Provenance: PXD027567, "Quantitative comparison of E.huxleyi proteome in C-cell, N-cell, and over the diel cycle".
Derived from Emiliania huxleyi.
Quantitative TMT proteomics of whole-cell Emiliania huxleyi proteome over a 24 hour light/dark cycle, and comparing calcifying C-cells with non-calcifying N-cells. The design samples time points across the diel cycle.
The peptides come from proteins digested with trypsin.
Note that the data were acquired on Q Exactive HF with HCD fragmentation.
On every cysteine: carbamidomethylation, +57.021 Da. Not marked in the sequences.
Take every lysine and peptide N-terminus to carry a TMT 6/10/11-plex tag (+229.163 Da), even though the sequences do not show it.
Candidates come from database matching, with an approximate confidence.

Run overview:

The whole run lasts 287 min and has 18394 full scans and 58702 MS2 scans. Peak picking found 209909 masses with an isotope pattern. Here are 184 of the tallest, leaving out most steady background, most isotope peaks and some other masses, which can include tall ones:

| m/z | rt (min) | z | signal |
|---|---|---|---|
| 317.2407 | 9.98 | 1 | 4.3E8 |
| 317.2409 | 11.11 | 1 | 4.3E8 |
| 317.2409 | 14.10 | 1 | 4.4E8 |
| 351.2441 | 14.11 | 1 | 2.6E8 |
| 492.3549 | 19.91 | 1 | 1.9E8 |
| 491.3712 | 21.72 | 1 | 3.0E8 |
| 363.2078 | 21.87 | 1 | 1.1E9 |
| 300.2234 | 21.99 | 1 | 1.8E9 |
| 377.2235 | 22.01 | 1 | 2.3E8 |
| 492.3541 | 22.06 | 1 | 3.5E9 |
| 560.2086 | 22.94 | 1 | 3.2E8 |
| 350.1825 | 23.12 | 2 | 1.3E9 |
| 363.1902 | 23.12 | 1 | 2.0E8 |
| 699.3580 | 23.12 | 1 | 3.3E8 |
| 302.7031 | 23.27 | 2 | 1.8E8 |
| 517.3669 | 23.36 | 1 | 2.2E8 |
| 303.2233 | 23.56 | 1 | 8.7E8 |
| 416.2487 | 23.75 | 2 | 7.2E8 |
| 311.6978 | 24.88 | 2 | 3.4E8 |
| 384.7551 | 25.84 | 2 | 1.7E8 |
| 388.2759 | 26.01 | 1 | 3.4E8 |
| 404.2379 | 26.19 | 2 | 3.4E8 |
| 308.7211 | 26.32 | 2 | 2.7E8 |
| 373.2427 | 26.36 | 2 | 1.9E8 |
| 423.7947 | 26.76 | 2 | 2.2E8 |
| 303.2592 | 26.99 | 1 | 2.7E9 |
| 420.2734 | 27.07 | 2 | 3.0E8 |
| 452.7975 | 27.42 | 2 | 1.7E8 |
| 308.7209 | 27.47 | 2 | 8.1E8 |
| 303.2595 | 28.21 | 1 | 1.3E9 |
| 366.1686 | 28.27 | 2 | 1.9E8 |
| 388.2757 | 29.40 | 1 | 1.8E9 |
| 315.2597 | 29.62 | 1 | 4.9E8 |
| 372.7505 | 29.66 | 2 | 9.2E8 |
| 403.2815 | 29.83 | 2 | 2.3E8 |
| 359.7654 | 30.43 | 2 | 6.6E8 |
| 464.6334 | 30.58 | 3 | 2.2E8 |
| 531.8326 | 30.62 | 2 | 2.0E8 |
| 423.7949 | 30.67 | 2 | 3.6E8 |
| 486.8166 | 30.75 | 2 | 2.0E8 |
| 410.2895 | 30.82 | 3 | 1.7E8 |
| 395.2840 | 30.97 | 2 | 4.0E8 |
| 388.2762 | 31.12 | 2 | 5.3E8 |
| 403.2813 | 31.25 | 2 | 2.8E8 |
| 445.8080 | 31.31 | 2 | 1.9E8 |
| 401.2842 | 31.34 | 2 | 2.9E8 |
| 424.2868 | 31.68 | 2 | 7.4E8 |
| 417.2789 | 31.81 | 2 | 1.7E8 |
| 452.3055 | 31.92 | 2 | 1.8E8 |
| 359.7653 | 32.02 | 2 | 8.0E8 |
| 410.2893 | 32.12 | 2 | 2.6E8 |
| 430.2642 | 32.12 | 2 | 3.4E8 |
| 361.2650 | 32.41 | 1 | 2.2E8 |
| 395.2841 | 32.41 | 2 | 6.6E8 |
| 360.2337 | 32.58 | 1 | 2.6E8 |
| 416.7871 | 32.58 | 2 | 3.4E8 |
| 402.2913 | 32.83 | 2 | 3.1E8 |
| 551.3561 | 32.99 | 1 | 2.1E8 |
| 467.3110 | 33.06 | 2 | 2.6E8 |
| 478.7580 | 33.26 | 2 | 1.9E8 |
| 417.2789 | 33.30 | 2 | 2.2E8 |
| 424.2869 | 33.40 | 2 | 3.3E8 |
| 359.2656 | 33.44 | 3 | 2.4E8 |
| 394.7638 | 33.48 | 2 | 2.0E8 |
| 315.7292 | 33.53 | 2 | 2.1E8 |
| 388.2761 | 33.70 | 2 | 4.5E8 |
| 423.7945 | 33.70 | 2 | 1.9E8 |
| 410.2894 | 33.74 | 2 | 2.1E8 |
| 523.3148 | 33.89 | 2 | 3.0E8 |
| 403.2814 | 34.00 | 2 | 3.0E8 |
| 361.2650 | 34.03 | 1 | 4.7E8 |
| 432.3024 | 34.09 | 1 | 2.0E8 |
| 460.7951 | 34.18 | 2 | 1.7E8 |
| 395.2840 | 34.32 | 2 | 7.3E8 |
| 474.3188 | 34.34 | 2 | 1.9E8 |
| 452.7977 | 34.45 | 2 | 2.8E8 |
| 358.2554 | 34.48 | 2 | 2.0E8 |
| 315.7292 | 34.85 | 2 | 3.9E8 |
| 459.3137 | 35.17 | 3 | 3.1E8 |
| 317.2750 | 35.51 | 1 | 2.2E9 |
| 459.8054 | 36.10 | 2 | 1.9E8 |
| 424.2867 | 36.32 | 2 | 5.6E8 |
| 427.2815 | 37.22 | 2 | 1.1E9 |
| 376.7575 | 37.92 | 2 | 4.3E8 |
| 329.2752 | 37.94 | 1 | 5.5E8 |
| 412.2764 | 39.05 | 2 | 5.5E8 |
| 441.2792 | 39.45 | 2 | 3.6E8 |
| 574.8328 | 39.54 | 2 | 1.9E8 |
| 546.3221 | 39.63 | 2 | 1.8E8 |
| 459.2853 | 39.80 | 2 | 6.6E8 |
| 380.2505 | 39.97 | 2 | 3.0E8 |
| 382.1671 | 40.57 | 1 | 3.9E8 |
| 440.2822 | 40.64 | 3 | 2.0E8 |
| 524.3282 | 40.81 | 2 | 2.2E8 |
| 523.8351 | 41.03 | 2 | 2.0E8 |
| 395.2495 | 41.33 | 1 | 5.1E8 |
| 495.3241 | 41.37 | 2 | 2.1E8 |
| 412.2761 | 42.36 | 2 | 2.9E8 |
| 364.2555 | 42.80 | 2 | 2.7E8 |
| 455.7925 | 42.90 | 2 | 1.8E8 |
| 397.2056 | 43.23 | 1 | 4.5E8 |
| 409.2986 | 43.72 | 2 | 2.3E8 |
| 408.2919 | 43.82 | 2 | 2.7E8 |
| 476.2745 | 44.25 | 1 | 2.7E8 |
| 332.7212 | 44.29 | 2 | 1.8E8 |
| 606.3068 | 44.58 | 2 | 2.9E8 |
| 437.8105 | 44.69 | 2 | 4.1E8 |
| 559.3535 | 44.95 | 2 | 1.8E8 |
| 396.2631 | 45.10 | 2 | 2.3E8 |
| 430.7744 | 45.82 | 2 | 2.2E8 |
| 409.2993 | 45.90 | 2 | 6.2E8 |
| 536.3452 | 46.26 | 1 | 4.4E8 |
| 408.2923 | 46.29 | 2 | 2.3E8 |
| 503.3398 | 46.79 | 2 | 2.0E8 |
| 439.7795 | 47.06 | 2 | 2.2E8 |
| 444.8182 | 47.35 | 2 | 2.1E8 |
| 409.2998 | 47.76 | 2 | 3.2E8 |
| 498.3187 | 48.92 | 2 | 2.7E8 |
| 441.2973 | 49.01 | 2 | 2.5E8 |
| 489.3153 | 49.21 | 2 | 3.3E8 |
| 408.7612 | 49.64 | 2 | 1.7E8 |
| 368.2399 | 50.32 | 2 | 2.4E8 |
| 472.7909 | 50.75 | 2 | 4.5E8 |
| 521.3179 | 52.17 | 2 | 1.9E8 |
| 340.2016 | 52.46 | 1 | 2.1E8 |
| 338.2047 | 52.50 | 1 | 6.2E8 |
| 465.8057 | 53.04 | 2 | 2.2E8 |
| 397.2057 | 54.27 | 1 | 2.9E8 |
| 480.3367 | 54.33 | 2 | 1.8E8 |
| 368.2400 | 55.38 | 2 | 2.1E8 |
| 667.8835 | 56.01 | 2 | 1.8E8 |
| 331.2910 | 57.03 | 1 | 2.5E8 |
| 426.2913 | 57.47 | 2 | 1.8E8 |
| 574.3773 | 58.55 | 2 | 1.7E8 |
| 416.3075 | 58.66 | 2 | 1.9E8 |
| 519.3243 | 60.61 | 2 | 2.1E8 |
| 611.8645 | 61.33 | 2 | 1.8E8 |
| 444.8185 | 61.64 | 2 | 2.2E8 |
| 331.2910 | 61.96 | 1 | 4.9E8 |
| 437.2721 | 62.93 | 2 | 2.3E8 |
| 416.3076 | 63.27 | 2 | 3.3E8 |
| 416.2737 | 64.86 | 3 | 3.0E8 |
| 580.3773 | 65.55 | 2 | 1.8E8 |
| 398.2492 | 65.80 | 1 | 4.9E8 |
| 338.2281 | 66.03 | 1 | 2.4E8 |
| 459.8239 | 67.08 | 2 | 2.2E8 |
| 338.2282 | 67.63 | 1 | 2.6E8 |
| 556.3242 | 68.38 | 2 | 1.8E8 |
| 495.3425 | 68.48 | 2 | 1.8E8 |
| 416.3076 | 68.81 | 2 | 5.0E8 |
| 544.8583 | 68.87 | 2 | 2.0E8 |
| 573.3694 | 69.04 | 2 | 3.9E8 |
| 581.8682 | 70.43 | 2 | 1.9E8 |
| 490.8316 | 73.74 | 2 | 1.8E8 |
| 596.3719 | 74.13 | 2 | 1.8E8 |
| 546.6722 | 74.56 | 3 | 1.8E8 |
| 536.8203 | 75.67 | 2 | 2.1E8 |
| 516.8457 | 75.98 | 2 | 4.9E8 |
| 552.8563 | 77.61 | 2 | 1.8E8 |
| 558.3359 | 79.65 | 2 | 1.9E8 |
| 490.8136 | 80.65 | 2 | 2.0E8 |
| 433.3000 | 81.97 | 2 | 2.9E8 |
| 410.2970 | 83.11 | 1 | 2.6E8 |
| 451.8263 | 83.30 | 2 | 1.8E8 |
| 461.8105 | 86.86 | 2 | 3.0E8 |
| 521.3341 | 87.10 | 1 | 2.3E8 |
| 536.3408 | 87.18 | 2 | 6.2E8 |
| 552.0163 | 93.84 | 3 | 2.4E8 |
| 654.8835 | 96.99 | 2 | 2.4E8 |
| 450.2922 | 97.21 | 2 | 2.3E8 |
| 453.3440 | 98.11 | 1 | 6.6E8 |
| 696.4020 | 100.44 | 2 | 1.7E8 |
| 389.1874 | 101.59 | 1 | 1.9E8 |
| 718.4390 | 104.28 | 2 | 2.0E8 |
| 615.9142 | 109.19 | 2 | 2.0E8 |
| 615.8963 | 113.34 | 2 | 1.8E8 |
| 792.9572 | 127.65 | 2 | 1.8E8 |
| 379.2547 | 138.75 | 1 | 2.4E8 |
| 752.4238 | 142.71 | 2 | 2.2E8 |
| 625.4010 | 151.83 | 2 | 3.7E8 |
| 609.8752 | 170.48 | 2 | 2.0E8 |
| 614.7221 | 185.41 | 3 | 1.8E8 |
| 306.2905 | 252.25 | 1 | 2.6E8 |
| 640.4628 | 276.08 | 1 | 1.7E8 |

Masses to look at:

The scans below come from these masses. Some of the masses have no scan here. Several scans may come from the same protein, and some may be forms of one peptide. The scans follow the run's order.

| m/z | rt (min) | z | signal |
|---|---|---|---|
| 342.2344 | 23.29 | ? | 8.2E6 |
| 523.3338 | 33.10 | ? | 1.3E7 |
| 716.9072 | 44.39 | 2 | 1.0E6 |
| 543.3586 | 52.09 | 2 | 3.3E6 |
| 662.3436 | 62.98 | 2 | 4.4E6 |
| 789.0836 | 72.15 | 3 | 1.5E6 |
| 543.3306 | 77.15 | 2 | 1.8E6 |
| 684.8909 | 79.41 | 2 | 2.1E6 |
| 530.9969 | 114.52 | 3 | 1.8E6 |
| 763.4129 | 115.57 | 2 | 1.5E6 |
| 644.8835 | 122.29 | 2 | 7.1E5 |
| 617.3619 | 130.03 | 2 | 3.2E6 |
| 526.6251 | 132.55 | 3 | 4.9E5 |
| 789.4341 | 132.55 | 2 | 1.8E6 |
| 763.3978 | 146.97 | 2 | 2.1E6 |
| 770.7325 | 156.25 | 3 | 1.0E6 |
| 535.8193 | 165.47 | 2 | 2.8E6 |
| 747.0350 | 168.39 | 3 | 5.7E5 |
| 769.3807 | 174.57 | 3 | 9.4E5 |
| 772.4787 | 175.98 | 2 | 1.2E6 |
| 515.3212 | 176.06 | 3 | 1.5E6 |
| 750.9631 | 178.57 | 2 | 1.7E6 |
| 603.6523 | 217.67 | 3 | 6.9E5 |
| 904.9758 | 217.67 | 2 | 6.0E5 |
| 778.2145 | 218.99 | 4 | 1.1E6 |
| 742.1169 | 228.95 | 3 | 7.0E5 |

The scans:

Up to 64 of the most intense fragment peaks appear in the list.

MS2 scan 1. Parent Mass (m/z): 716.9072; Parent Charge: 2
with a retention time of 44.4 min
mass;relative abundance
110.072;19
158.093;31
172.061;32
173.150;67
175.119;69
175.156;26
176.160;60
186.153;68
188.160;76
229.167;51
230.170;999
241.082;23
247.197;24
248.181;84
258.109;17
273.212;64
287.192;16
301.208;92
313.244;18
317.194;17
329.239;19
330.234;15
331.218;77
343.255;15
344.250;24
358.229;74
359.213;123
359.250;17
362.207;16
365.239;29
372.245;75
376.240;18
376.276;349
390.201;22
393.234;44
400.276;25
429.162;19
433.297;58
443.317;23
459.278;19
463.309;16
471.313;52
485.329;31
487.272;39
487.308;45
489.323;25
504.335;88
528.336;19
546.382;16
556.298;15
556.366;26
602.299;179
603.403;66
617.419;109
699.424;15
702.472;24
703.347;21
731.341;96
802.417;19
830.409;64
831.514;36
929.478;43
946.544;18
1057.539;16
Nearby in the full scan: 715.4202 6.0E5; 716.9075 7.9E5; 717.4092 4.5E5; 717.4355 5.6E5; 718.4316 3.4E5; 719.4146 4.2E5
Assigned peaks:
  230.170 tag ion
  331.218 a1
  359.213 b1
  359.250 y1-NH3
  376.276 y1
  459.278 a2
  487.272 b2
  487.308 y2-NH3
  504.335 y2
  602.299 b3
  603.403 y3
  702.472 y4
  703.347 a4
  731.341 b4
  802.417 a5
  830.409 b5
  831.514 y5
  929.478 b6
  946.544 y6
  1057.539 b7
Leading candidate: EQDEVVQK
How sure: 99%

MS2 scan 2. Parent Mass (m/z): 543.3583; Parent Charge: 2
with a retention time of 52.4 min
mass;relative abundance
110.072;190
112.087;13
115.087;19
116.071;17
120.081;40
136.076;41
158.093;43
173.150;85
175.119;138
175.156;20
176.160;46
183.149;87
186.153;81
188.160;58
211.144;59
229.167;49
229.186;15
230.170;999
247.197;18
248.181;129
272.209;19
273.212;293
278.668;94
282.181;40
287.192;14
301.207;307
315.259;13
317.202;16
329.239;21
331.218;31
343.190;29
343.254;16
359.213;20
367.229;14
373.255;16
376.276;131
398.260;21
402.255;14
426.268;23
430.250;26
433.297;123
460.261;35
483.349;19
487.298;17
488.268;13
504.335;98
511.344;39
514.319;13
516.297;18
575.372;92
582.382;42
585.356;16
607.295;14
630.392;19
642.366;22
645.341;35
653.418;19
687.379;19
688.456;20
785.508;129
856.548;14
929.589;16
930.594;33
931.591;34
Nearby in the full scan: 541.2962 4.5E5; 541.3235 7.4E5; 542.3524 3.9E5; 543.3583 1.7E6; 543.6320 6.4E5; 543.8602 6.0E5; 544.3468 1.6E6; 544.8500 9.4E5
Assigned peaks:
  230.170 tag ion
  273.212 a1
  282.181 int. PLA
  301.207 b1
  376.276 y1
  398.260 b2
  433.297 y2
  483.349 a3
  504.335 y3
  511.344 b3
  575.372 y4
  582.382 b4
  653.418 b5
  688.456 y5
  785.508 y6
Leading candidate: APLAAGK
How sure: 99%

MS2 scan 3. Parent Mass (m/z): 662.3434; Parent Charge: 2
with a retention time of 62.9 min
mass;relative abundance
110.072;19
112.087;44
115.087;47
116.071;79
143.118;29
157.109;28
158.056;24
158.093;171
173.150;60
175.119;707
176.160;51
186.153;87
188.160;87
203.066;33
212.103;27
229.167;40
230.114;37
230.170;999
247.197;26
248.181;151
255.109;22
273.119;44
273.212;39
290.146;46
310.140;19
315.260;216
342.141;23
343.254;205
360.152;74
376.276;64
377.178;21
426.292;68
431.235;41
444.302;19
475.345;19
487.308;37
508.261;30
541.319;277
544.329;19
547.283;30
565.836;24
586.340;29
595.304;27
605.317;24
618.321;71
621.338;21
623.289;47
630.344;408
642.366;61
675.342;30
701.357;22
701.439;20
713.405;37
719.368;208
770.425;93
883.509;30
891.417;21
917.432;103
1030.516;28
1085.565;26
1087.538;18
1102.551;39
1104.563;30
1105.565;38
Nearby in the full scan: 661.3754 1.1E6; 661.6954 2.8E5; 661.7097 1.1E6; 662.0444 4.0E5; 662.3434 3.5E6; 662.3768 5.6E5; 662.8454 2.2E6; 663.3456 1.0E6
Assigned peaks:
  112.087 immonium R-NH3
  157.109 y1-H2O
  158.093 y1-NH3
  175.119 y1
  212.103 int. TAG-H2O
  230.114 int. TAG
  230.170 tag ion
  273.119 y2-NH3
  290.146 y2
  315.260 a1
  343.254 b1
  360.152 y3-NH3
  377.178 y3
  426.292 b2-CH4SO
  541.319 b3-CH4SO
  547.283 y5
  605.317 b3
  618.321 y6
  630.344 precursor-CH4SO^2
  642.366 b4-CH4SO
  701.357 y7-H2O
  713.405 b5-CH4SO
  719.368 y7
  770.425 b6-CH4SO
  883.509 b7-CH4SO
  917.432 y9-CH4SO
  1085.565 b9-CH4SO
Leading candidate: LM(+15.99)DTAGLSDR
How sure: 99%

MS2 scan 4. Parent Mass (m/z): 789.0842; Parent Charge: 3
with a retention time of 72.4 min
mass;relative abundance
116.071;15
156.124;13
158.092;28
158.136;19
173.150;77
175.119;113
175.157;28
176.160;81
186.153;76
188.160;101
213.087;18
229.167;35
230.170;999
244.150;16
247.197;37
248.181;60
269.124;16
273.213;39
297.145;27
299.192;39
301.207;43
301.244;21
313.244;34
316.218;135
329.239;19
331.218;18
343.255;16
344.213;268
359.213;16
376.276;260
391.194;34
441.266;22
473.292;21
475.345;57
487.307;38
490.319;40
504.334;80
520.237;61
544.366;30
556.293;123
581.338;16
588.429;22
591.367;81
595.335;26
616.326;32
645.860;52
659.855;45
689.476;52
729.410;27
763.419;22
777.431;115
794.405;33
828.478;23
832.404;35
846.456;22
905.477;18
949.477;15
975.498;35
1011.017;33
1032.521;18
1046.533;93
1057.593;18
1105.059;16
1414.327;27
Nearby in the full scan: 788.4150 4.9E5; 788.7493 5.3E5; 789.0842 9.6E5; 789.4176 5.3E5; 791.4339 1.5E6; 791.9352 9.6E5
Assigned peaks:
  230.170 tag ion
  316.218 a1
  344.213 b1
  376.276 y1
  441.266 b2
  473.292 y2-NH3
  490.319 y2
  556.293 b3
  591.367 y3
  595.335 b6^2
  659.855 b7^2
  763.419 int. FEKE
  777.431 y5
  794.405 b10^2
  832.404 b5
  846.456 int. PDFEK
  949.477 y7
  975.498 int. PDFEKE
  1011.017 y14^2
  1046.533 y8
Leading candidate: NPDFEKEPGDGETNK isolated at M+1
How sure: 99%

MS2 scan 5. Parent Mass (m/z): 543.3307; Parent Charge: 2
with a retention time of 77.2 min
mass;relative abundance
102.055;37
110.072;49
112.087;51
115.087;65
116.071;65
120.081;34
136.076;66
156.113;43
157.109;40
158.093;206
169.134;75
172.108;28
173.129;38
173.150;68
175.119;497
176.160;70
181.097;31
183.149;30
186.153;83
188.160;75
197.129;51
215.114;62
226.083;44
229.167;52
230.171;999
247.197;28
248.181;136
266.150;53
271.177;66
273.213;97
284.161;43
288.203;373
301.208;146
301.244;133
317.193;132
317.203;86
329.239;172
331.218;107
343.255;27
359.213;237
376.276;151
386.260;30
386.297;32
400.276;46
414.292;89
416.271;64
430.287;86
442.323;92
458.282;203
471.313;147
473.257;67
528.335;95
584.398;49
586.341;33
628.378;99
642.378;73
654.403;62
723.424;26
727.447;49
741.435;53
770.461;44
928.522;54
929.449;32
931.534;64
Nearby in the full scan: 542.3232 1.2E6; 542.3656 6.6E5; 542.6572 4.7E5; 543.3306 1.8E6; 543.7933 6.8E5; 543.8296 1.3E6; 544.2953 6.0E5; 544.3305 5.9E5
Assigned peaks:
  102.055 immonium E
  112.087 immonium R-NH3
  157.109 y1-H2O
  158.093 y1-NH3
  175.119 y1
  215.114 y2-NH3
  230.171 tag ion
  266.150 int. PVS-H2O
  284.161 int. PVS
  331.218 a1
  359.213 b1
  430.287 a2
  458.282 b2
  628.378 y6
  654.403 b4
  723.424 b5-H2O
  727.447 y7
  741.435 b5
Leading candidate: EVPVSIGR
How sure: 98%

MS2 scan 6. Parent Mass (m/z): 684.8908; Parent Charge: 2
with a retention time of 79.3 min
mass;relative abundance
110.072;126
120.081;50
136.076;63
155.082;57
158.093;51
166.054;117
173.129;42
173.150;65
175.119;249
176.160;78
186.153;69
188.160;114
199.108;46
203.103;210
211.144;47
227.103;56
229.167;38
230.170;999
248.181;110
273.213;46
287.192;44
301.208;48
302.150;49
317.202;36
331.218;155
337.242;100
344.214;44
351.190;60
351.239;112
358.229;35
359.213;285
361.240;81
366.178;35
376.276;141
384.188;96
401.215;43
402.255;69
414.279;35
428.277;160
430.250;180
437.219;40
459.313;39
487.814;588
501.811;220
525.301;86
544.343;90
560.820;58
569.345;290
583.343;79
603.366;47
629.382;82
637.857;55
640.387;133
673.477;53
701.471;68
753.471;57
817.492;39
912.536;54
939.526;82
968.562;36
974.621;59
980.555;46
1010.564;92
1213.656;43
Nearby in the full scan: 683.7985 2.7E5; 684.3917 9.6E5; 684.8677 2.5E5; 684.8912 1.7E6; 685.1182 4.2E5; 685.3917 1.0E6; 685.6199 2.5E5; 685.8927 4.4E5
Assigned peaks:
  158.093 y1-NH3
  175.119 y1
  230.170 tag ion
  331.218 a1
  359.213 b1
  384.188 y3-NH3
  401.215 y3
  402.255 a2
  430.250 b2
  640.387 b4
  753.471 b5
  939.526 y8
  968.562 b7
  1010.564 y9
Leading candidate: EAPLLTNPER
How sure: 99%

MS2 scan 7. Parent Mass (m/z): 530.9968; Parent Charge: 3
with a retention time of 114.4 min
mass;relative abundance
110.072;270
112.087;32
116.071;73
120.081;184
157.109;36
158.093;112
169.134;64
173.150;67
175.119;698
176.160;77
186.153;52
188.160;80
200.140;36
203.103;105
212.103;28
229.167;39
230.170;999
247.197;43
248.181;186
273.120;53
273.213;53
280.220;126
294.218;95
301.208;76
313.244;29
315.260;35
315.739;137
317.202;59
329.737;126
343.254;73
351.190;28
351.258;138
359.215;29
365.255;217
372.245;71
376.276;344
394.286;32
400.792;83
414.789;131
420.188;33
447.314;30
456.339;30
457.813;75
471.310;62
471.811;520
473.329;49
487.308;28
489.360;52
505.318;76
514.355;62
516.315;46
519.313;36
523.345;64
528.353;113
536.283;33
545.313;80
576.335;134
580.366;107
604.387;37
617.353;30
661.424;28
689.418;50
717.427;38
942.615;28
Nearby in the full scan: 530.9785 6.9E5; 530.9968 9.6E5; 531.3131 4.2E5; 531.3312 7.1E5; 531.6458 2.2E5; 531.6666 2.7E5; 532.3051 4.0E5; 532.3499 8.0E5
Assigned peaks:
  112.087 immonium R-NH3
  120.081 immonium F
  157.109 y1-H2O
  158.093 y1-NH3
  175.119 y1
  230.170 tag ion
  273.120 y2-NH3
  294.218 b1^2
  329.737 b2^2
  365.255 b3^2
  414.789 b4^2
  420.188 y3-NH3
  471.811 b5^2
  528.353 b6^2
  536.283 y4
  942.615 b5
Leading candidate: KAAVNIVFDR
How sure: 99%
Probable co-eluting peptide: AAFGLANHGFK, charge 3, m/z 530.98; its peaks: b2 372.245, y1 376.276, b3 519.313, y2 523.345, b4 576.335, y3 580.366, b5 689.418, y4 717.427

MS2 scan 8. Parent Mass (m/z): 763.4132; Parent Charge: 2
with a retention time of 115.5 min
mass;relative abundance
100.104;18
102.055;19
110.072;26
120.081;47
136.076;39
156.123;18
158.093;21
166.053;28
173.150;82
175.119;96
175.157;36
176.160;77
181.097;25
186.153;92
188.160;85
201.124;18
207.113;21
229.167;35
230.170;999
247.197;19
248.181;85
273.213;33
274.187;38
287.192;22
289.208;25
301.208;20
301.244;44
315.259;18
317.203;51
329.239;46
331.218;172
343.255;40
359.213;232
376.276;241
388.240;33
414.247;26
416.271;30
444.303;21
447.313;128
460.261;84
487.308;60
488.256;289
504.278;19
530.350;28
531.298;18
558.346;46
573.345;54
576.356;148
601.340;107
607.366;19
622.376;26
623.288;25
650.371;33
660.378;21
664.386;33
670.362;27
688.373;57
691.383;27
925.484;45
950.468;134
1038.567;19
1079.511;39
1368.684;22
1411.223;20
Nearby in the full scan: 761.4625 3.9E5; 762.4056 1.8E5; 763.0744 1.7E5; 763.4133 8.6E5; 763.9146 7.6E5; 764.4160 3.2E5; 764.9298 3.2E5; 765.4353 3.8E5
Assigned peaks:
  102.055 immonium E
  120.081 immonium F
  201.124 int. LS
  230.170 tag ion
  331.218 a1
  359.213 b1
  376.276 y1
  447.313 y2
  460.261 a2
  488.256 b2
  558.346 y3-H2O
  573.345 a3
  576.356 y3
  601.340 b3
  660.378 a4
  670.362 b4-H2O
  688.373 b4
  691.383 y4
  925.484 y6
  950.468 b6
  1038.567 y7
  1079.511 b7
Leading candidate: EELSFDEAK
How sure: 99%

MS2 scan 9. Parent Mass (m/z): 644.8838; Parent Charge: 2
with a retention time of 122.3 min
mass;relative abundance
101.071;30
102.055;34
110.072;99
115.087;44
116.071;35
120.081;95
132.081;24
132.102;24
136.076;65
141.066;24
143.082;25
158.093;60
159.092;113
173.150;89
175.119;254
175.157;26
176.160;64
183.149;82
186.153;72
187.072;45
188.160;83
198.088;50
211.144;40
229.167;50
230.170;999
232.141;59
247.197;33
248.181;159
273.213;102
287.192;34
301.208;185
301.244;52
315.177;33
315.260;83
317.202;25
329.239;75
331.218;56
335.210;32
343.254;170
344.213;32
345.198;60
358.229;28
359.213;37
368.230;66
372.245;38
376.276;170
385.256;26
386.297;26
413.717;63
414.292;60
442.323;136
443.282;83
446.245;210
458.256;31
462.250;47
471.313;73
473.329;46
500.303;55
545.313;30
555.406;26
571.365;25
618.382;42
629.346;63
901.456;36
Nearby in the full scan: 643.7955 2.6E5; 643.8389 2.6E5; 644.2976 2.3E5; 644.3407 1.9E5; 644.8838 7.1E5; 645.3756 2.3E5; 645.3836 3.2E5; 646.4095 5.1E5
Assigned peaks:
  101.071 immonium Q
  120.081 immonium F
  158.093 y1-NH3
  175.119 y1
  230.170 tag ion
  273.213 a1
  301.208 b1
  368.230 y3-NH3
  385.256 y3
  386.297 a2
  414.292 b2
  471.313 b3
  618.382 b4
Leading candidate: ALGFQGTPLR
How sure: 75%
Other possibilities: something else [25%]

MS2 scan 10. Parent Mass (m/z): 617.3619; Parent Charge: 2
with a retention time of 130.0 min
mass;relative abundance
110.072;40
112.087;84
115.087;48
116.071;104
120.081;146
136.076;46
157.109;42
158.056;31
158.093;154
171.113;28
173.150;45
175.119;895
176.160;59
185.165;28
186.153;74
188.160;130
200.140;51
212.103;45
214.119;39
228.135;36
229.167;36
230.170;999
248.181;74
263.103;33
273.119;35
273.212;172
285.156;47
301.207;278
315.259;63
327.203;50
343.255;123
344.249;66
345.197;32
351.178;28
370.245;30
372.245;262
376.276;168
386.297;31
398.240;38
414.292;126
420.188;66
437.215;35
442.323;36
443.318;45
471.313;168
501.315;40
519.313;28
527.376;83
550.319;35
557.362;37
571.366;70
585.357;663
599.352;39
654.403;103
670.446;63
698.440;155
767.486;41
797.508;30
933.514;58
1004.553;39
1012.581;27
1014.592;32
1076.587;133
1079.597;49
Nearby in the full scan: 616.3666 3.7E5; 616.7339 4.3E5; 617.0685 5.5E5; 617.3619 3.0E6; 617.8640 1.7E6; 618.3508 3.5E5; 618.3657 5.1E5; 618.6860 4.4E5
Assigned peaks:
  112.087 immonium R-NH3
  120.081 immonium F
  157.109 y1-H2O
  158.093 y1-NH3
  171.113 int. AV
  175.119 y1
  200.140 int. NI-CO
  214.119 int. VN
  228.135 int. NI
  230.170 tag ion
  263.103 int. FD
  273.119 y2-NH3
  273.212 a1
  285.156 int. AVN
  301.207 b1
  327.203 int. VNI
  344.249 a2
  372.245 b2
  398.240 int. AVNI
  420.188 y3-NH3
  437.215 y3
  443.318 a3
  471.313 b3
  557.362 a4
  585.357 b4
  670.446 a5
  698.440 b5
  797.508 b6
  933.514 y8
Leading candidate: AAVNIVFDR
How sure: 99%

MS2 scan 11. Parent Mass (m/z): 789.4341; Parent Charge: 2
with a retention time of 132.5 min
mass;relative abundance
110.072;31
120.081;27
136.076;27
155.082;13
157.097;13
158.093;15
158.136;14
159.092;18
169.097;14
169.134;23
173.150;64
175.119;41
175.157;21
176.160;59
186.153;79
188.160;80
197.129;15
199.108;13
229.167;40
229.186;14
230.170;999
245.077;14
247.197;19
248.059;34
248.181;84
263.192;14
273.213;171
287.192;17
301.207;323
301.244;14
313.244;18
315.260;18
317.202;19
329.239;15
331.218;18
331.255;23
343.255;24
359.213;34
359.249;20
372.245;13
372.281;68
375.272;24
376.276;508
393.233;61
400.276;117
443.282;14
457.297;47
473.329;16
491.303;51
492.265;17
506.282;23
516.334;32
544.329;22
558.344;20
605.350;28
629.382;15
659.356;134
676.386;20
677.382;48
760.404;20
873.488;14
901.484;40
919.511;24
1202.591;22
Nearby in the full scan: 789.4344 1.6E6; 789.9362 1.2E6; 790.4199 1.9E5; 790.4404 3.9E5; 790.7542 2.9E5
Assigned peaks:
  157.097 int. VG
  159.092 immonium W
  230.170 tag ion
  245.077 int. DE
  273.213 a1
  301.207 b1
  359.249 y1-NH3
  372.281 a2
  376.276 y1
  400.276 b2
  457.297 b3
  491.303 y2
  516.334 a4
  544.329 b4
  659.356 b5
  677.382 y3
  873.488 a7
  901.484 b7
  919.511 y5
  1202.591 b9
Leading candidate: AVGSDEIWDK
How sure: 99%

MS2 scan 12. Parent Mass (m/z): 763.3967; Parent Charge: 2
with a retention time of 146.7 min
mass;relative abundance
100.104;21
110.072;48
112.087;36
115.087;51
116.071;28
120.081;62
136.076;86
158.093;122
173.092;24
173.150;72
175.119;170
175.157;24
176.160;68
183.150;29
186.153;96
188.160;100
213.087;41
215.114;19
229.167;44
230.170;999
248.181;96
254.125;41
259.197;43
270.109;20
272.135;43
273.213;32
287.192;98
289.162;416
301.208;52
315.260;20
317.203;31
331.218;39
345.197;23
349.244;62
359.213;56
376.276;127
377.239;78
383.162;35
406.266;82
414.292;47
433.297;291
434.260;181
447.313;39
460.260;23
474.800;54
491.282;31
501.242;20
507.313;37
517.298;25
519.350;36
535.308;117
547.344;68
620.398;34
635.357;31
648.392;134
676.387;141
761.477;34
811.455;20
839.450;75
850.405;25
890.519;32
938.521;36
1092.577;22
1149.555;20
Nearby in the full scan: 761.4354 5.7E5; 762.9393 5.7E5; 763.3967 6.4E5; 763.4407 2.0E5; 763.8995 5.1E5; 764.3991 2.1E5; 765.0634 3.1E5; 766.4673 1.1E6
Assigned peaks:
  112.087 immonium R-NH3
  120.081 immonium F
  136.076 immonium Y
  158.093 y1-NH3
  175.119 y1
  215.114 y2-NH3
  230.170 tag ion
  270.109 int. PDG
  272.135 y3-NH3
  289.162 y3
  349.244 a1
  377.239 b1
  406.266 a2
  434.260 b2
  501.242 y5
  519.350 a3
  547.344 b3
  648.392 a4
  676.387 b4
  811.455 a5
  839.450 b5
  850.405 y8
  938.521 b6
  1149.555 y11
Leading candidate: FGLEYVSPDGGR
How sure: 99%

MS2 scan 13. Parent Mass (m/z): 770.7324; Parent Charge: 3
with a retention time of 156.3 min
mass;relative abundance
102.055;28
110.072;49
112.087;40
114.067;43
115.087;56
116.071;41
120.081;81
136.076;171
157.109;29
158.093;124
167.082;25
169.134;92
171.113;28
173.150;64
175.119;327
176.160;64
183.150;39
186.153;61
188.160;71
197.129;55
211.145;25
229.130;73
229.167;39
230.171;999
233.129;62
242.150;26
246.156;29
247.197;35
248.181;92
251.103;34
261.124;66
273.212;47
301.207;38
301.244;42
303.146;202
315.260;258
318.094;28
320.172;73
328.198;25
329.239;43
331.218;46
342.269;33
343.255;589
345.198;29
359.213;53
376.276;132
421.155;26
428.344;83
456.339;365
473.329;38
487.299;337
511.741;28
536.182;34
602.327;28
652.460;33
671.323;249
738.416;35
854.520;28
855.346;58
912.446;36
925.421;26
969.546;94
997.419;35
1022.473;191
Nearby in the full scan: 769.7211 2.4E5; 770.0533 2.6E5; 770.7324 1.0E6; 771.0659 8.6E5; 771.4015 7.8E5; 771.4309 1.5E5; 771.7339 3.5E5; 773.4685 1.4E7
Assigned peaks:
  112.087 immonium R-NH3
  136.076 immonium Y
  157.109 y1-H2O
  158.093 y1-NH3
  169.134 int. PV-CO
  171.113 int. AV
  175.119 y1
  183.150 int. LP-CO
  197.129 int. PV
  211.145 int. LP
  229.130 y2-NH3
  230.171 tag ion
  233.129 int. PY-CO
  242.150 int. AAV
  246.156 y2
  261.124 int. PY
  315.260 a1
  318.094 int. SDD
  320.172 int. YR
  328.198 y3-NH3
  343.255 b1
  421.155 int. PYC
  428.344 a2
  456.339 b2
  487.299 y5
  511.741 y9^2
  536.182 int. PYCD
  602.327 y6
  652.460 b4
  671.323 y11^2
  854.520 b6
  912.446 b13^2
  925.421 y8
  969.546 b7
  1022.473 y9
Leading candidate: LLPVSDDYRPYCDAAVAR
How sure: 99%

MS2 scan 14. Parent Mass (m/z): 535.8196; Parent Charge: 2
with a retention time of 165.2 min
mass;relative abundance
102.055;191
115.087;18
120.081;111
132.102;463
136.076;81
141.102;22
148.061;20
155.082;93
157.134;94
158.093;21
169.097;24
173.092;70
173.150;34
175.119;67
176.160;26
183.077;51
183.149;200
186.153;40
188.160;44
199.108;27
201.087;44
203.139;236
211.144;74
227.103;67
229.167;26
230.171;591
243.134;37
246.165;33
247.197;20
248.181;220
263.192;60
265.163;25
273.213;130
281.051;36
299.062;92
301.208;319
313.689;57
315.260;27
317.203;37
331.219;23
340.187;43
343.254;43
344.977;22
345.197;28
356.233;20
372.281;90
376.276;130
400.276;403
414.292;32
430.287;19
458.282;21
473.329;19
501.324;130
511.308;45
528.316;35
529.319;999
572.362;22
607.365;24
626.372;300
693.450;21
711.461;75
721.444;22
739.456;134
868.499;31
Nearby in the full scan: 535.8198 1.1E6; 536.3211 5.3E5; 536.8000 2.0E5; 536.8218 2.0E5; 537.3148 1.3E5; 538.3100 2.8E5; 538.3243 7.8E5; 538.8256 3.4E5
Assigned peaks:
  102.055 immonium E
  132.102 y1
  173.092 int. EA-CO
  183.077 int. EA-H2O
  183.149 int. PI-CO
  199.108 int. EP-CO
  201.087 int. EA
  203.139 y2
  211.144 int. PI
  227.103 int. EP
  230.171 tag ion
  243.134 int. IE
  273.213 a1
  301.208 b1
  340.187 int. EPI
  372.281 a2
  400.276 b2
  501.324 a3
  511.308 b3-H2O
  529.319 b3
  626.372 b4
  711.461 a5
  721.444 b5-H2O
  739.456 b5
  868.499 b6
Leading candidate: AVEPIEAL
How sure: 99%

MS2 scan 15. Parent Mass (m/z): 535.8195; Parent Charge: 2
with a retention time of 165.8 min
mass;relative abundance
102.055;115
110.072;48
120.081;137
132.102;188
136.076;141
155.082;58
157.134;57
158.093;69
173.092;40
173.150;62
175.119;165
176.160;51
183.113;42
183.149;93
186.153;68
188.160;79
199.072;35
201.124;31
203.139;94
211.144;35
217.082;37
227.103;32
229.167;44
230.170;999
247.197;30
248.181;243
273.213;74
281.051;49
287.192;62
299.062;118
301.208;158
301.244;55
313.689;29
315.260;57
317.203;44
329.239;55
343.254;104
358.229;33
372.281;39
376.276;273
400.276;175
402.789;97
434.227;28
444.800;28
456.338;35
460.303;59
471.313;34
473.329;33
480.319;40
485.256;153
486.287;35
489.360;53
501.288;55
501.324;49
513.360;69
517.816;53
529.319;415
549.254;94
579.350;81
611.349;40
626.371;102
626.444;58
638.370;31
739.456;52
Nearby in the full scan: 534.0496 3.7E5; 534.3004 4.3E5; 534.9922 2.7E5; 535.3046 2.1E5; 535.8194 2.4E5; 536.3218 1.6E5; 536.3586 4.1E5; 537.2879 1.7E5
The same precursor as scan 14. Shared peaks include that scan's b1, b2, b3, b4, b5, y1 and y2.
Assigned peaks:
  102.055 immonium E
  132.102 y1
  203.139 y2
  230.170 tag ion
  273.213 a1
  301.208 b1
  372.281 a2
  400.276 b2
  501.324 a3
  529.319 b3
  626.371 b4
  739.456 b5
Leading candidate: AVEPIEAL
How sure: 99%

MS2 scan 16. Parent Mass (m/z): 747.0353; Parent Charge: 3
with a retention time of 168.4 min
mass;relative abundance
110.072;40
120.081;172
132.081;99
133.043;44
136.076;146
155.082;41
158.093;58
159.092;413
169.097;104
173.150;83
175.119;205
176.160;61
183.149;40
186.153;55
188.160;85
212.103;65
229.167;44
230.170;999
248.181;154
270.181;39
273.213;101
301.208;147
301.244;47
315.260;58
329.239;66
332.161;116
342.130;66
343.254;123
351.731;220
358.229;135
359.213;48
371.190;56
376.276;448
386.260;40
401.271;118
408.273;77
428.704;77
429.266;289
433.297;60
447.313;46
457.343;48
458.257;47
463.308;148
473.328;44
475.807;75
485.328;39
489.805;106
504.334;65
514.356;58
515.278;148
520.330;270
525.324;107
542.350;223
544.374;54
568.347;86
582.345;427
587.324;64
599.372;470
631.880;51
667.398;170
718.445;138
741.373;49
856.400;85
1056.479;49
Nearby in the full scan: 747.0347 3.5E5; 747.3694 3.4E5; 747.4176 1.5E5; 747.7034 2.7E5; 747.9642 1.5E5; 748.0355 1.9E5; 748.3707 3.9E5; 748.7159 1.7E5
Assigned peaks:
  120.081 immonium F
  133.043 immonium C(cam)
  159.092 immonium W
  212.103 int. GGP
  230.170 tag ion
  342.130 int. PED
  376.276 y1
  458.257 b3
  463.308 y2
  515.278 b4
  520.330 y3
  667.398 y4
  741.373 b6
  856.400 b7
  1056.479 b9
Leading candidate: NGGGPEDAECWAVFGSK
How sure: 99%

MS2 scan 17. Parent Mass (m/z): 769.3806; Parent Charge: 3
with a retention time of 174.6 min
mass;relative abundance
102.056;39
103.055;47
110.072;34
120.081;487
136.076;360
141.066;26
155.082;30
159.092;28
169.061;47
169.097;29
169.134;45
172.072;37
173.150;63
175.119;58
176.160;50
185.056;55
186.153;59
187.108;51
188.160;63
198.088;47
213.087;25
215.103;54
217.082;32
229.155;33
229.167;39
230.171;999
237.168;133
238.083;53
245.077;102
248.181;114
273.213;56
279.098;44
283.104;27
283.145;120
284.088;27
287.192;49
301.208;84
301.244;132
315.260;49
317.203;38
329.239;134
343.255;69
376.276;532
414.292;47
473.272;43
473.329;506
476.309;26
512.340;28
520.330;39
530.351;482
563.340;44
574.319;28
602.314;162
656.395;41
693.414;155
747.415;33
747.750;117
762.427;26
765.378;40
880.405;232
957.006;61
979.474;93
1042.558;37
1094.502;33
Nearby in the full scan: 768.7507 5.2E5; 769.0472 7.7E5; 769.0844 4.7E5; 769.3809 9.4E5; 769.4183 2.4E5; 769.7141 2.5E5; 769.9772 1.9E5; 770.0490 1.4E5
Assigned peaks:
  102.056 immonium E
  120.081 immonium F
  136.076 immonium Y
  155.082 int. GP
  159.092 immonium W
  172.072 int. GGG
  187.108 int. DV-CO
  215.103 int. DV
  217.082 int. DE-CO
  230.171 tag ion
  237.168 y2^2
  245.077 int. DE
  279.098 int. YD
  287.192 b1
  376.276 y1
  473.272 b2
  473.329 y2
  512.340 y3-H2O
  530.351 y3
  574.319 a3
  602.314 b3
  693.414 y4
  765.378 b4
  880.405 b5
  979.474 b6
  1094.502 b7
Leading candidate: GWEYDVDEGGGAFYGPK isolated at M+1
How sure: 99%

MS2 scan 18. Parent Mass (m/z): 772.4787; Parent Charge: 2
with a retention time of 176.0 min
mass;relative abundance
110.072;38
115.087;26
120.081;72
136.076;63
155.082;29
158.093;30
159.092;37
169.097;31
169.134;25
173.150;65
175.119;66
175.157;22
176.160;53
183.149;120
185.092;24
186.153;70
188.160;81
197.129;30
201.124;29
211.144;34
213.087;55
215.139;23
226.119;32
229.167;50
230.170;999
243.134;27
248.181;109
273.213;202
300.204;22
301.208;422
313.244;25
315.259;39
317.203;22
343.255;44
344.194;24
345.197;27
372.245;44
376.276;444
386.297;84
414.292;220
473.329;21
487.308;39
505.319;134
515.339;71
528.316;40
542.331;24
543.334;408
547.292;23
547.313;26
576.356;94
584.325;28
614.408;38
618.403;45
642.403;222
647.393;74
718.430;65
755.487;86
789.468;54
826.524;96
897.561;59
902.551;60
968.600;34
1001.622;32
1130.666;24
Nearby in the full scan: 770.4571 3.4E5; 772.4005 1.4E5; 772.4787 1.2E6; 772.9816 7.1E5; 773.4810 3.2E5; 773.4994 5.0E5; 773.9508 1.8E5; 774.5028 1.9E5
Assigned peaks:
  215.139 int. IE-CO
  230.170 tag ion
  243.134 int. IE
  273.213 a1
  301.208 b1
  376.276 y1
  386.297 a2
  414.292 b2
  487.308 y2-H2O
  505.319 y2
  515.339 a3
  543.334 b3
  576.356 y3
  614.408 a4
  642.403 b4
  647.393 y4
  718.430 y5
  755.487 b5
  789.468 y6
  826.524 b6
  897.561 b7
  902.551 y7
  968.600 b8
  1001.622 y8
  1130.666 y9
Leading candidate: AIEVLAAAAEK
How sure: 99%

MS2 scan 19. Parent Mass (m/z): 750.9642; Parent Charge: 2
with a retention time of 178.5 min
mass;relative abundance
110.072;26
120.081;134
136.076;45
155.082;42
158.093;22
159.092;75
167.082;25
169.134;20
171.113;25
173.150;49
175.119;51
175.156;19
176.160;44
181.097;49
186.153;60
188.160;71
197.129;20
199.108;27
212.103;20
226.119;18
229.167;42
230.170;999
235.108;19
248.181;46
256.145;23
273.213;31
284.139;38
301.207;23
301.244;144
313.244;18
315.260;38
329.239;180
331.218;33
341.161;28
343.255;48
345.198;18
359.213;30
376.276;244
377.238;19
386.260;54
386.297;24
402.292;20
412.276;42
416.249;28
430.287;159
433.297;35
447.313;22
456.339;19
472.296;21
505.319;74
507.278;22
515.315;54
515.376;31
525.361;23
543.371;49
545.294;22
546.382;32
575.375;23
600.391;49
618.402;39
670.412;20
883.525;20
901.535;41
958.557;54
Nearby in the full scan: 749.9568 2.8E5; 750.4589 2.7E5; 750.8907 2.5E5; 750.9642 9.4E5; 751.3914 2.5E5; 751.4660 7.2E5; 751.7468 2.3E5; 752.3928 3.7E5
Assigned peaks:
  159.092 immonium W
  230.170 tag ion
  301.244 a1
  329.239 b1
  341.161 int. GPW
  376.276 y1
  402.292 a2
  412.276 b2-H2O
  430.287 b2
  505.319 y2
  515.376 a3
  525.361 b3-H2O
  543.371 b3
  600.391 b4
  618.402 y3
  883.525 b6
  901.535 y5
  958.557 y6
Leading candidate: VTIGPWIEK
How sure: 99%

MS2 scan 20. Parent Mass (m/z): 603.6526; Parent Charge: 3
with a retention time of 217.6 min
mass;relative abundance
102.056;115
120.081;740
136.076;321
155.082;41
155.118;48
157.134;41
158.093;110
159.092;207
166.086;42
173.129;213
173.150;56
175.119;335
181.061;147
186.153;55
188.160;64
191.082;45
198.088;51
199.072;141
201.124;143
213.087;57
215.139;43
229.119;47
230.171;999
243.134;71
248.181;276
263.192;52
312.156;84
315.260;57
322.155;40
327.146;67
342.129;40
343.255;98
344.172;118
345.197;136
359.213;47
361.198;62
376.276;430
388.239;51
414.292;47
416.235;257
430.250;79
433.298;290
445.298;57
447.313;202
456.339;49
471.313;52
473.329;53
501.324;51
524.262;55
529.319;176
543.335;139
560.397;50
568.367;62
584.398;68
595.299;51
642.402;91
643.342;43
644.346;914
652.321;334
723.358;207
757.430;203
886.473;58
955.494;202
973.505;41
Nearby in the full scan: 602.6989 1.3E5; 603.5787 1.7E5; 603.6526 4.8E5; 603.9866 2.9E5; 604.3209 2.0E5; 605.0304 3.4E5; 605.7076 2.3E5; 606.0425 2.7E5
Assigned peaks:
  102.056 immonium E
  136.076 immonium Y
  158.093 y1-NH3
  159.092 immonium W
  173.129 int. SI-CO
  175.119 y1
  201.124 int. SI
  215.139 int. LE-CO
  229.119 int. ID
  230.171 tag ion
  243.134 int. LE
  344.172 y2-NH3
  345.197 b1
  361.198 y2
  388.239 a2
  416.235 b2
  501.324 a3
  524.262 y3
  529.319 b3
  595.299 y4
  644.346 b4
  652.321 y5
  723.358 y6
  757.430 b5
  886.473 b6
  955.494 b7-H2O
  973.505 b7
Leading candidate: DAIDLESIAGAYWR
How sure: 99%

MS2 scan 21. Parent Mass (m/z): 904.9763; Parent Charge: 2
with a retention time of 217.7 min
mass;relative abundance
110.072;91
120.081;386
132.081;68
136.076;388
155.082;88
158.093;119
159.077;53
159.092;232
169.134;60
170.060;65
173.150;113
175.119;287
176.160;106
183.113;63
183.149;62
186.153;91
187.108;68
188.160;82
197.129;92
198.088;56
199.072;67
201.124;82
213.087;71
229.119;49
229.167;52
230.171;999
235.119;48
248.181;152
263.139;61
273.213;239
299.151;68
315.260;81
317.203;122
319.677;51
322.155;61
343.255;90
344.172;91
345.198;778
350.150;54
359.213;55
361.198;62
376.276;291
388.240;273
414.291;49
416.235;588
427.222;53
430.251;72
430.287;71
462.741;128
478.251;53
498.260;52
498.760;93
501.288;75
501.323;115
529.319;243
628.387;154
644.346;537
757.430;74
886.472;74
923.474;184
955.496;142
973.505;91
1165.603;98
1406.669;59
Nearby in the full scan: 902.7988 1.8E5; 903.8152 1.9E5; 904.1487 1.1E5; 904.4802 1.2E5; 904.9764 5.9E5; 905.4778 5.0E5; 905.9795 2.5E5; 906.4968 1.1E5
The same neutral mass as scan 20, at another charge and at about the same time. The peaks in common include that scan's b2, b3, b4, b5, b6, b7, y1 and y2.
Assigned peaks:
  136.076 immonium Y
  158.093 y1-NH3
  159.092 immonium W
  175.119 y1
  183.113 int. SI-H2O
  201.124 int. SI
  229.119 int. ID
  230.171 tag ion
  317.203 a1
  322.155 int. YW-CO
  344.172 y2-NH3
  345.198 b1
  350.150 int. YW
  361.198 y2
  388.240 a2
  416.235 b2
  501.323 a3
  529.319 b3
  644.346 b4
  757.430 b5
  886.472 b6
  923.474 y8
  955.496 b7-H2O
  973.505 b7
  1165.603 y10
Leading candidate: DAIDLESIAGAYWR
How sure: 99%

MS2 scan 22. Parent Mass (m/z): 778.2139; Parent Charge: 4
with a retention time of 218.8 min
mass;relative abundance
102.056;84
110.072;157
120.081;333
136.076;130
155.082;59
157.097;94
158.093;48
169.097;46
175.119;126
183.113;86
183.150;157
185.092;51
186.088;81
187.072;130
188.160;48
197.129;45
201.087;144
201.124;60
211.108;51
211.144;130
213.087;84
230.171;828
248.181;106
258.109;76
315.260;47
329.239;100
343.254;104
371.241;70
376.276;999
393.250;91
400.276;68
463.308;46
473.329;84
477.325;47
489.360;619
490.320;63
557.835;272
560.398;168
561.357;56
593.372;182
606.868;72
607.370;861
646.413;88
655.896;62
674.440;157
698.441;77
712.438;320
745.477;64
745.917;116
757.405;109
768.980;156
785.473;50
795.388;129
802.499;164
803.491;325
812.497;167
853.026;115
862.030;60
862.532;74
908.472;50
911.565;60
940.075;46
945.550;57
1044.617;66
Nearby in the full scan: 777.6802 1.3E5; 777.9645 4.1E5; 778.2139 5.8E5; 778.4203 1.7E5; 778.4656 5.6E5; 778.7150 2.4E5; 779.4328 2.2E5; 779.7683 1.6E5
Assigned peaks:
  102.056 immonium E
  157.097 int. VG
  158.093 int. AN-CO
  183.113 int. LS-H2O
  183.150 int. PI-CO
  186.088 int. AN
  187.072 int. GE
  197.129 int. VP
  201.087 int. EA
  201.124 int. LS
  211.144 int. PI
  230.171 tag ion
  258.109 int. GEA
  329.239 b1
  376.276 y1
  400.276 b2
  489.360 y2
  557.835 b6^2
  560.398 y3
  607.370 b7^2
  655.896 b8^2
  674.440 y4
  712.438 b9^2
  745.477 y5
  757.405 b5
  768.980 b10^2
  785.473 y6-NH3
  802.499 y6
  803.491 b11-H2O^2
  812.497 b11^2
  853.026 b12-H2O^2
  862.030 b12^2
  862.532 b12^2 M+1
  911.565 b13^2
  940.075 b14^2
Leading candidate: VANQDKVPILSVVGEAEVGANALK isolated at M+1
How sure: 99%

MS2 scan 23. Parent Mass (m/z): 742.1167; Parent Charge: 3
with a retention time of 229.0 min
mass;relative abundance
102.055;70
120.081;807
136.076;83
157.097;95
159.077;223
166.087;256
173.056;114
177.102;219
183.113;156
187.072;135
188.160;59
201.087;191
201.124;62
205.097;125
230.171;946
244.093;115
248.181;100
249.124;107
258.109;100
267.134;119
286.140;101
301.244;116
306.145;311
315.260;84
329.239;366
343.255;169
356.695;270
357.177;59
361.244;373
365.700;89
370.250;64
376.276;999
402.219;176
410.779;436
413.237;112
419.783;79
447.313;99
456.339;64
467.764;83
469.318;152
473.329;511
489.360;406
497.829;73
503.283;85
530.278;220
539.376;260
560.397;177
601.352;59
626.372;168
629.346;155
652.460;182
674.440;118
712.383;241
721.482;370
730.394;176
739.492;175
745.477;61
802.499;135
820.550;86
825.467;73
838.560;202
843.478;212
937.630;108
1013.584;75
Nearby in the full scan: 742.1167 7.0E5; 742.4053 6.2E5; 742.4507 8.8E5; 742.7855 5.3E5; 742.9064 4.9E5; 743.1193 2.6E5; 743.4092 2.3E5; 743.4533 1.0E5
Assigned peaks:
  102.055 immonium E
  230.171 tag ion
  258.109 int. GEA
  286.140 int. VGE
  301.244 a1
  329.239 b1
  357.177 int. VGEA
  376.276 y1
  489.360 y2
  539.376 b3
  560.397 y3
  652.460 b4
  674.440 y4
  721.482 b5-H2O
  739.492 b5
  745.477 y5
  802.499 y6
  820.550 b6-H2O
  838.560 b6
  843.478 y15^2
  937.630 b7
  1013.584 y8-NH3
Leading candidate: VPILSVVGEAEVGANALK
How sure: 99%

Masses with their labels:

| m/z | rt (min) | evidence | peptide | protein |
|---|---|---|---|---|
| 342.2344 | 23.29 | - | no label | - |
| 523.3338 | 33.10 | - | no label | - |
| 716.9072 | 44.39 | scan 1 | EQDEVVQK | Uncharacterized protein (R1EY72) |
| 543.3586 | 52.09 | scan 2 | APLAAGK | Sugar phosphate transporter domain-containing protein (R1DER7) |
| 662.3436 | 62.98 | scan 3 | LM(+15.99)DTAGLSDR | Sugar phosphate transporter domain-containing protein (R1DER7) |
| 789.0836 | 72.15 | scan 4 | NPDFEKEPGDGETNK isolated at M+1 | Rhodanese domain-containing protein (R1E040) |
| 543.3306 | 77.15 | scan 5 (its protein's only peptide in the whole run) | EVPVSIGR | Glutamine cyclotransferase (R1FEL8) (rests on one peptide) |
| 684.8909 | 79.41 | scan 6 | EAPLLTNPER | Uncharacterized protein (R1EY72) |
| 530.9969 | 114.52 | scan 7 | KAAVNIVFDR | Rhodanese domain-containing protein (R1E040) |
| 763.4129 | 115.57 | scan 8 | EELSFDEAK | threonine--tRNA ligase (R1B771) |
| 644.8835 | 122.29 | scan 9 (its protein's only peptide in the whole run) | ALGFQGTPLR (uncertain) | GTPase Der (R1BLX1), if the peptide is right (rests on one peptide) |
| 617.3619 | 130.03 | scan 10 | AAVNIVFDR | Rhodanese domain-containing protein (R1E040) |
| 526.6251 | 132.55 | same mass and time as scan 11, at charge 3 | AVGSDEIWDK | threonine--tRNA ligase (R1B771) |
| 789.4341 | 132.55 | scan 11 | AVGSDEIWDK | threonine--tRNA ligase (R1B771) |
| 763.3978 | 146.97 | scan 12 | FGLEYVSPDGGR | threonine--tRNA ligase (R1B771) |
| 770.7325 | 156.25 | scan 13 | LLPVSDDYRPYCDAAVAR | threonine--tRNA ligase (R1B771) |
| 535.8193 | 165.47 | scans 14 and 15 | AVEPIEAL | threonine--tRNA ligase (R1B771) |
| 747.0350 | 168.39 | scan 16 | NGGGPEDAECWAVFGSK | Rhodanese domain-containing protein (R1E040) |
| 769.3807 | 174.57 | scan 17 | GWEYDVDEGGGAFYGPK isolated at M+1 | threonine--tRNA ligase (R1B771) |
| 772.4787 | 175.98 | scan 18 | AIEVLAAAAEK | threonine--tRNA ligase (R1B771) |
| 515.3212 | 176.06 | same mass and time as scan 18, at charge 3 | AIEVLAAAAEK | threonine--tRNA ligase (R1B771) |
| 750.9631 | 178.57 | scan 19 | VTIGPWIEK | threonine--tRNA ligase (R1B771) |
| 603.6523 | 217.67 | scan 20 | DAIDLESIAGAYWR | threonine--tRNA ligase (R1B771) |
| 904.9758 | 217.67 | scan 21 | DAIDLESIAGAYWR | threonine--tRNA ligase (R1B771) |
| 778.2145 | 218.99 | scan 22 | VANQDKVPILSVVGEAEVGANALK isolated at M+1 | threonine--tRNA ligase (R1B771) |
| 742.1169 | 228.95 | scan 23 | VPILSVVGEAEVGANALK | threonine--tRNA ligase (R1B771) |

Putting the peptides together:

- Scans 1 and 6: 2 peptides of Uncharacterized protein (EMIHUDRAFT_364907, R1EY72). These scans cover residues 38-47 and 75-82 of its 85 residues.
- Scans 2 and 3: 2 peptides of Sugar phosphate transporter domain-containing protein (EMIHUDRAFT_432785, R1DER7). These scans cover residues 38-44 and 238-247 of its 366 residues.
- Scans 4, 7, 10 and 16: 4 peptides of Rhodanese domain-containing protein (EMIHUDRAFT_436846, R1E040). These scans cover residues 68-82, 92-101 and 147-163 of its 163 residues.
- Scans 8, 11, 12, 13, 14, 15, 17, 18, 19, 20, 21, 22 and 23: 11 peptides of threonine--tRNA ligase (EMIHUDRAFT_448665, R1B771). These scans cover residues 114-122, 159-167, 225-238, 463-472, 485-501, 529-540, 580-597, 620-643 and 660-678 of its 678 residues.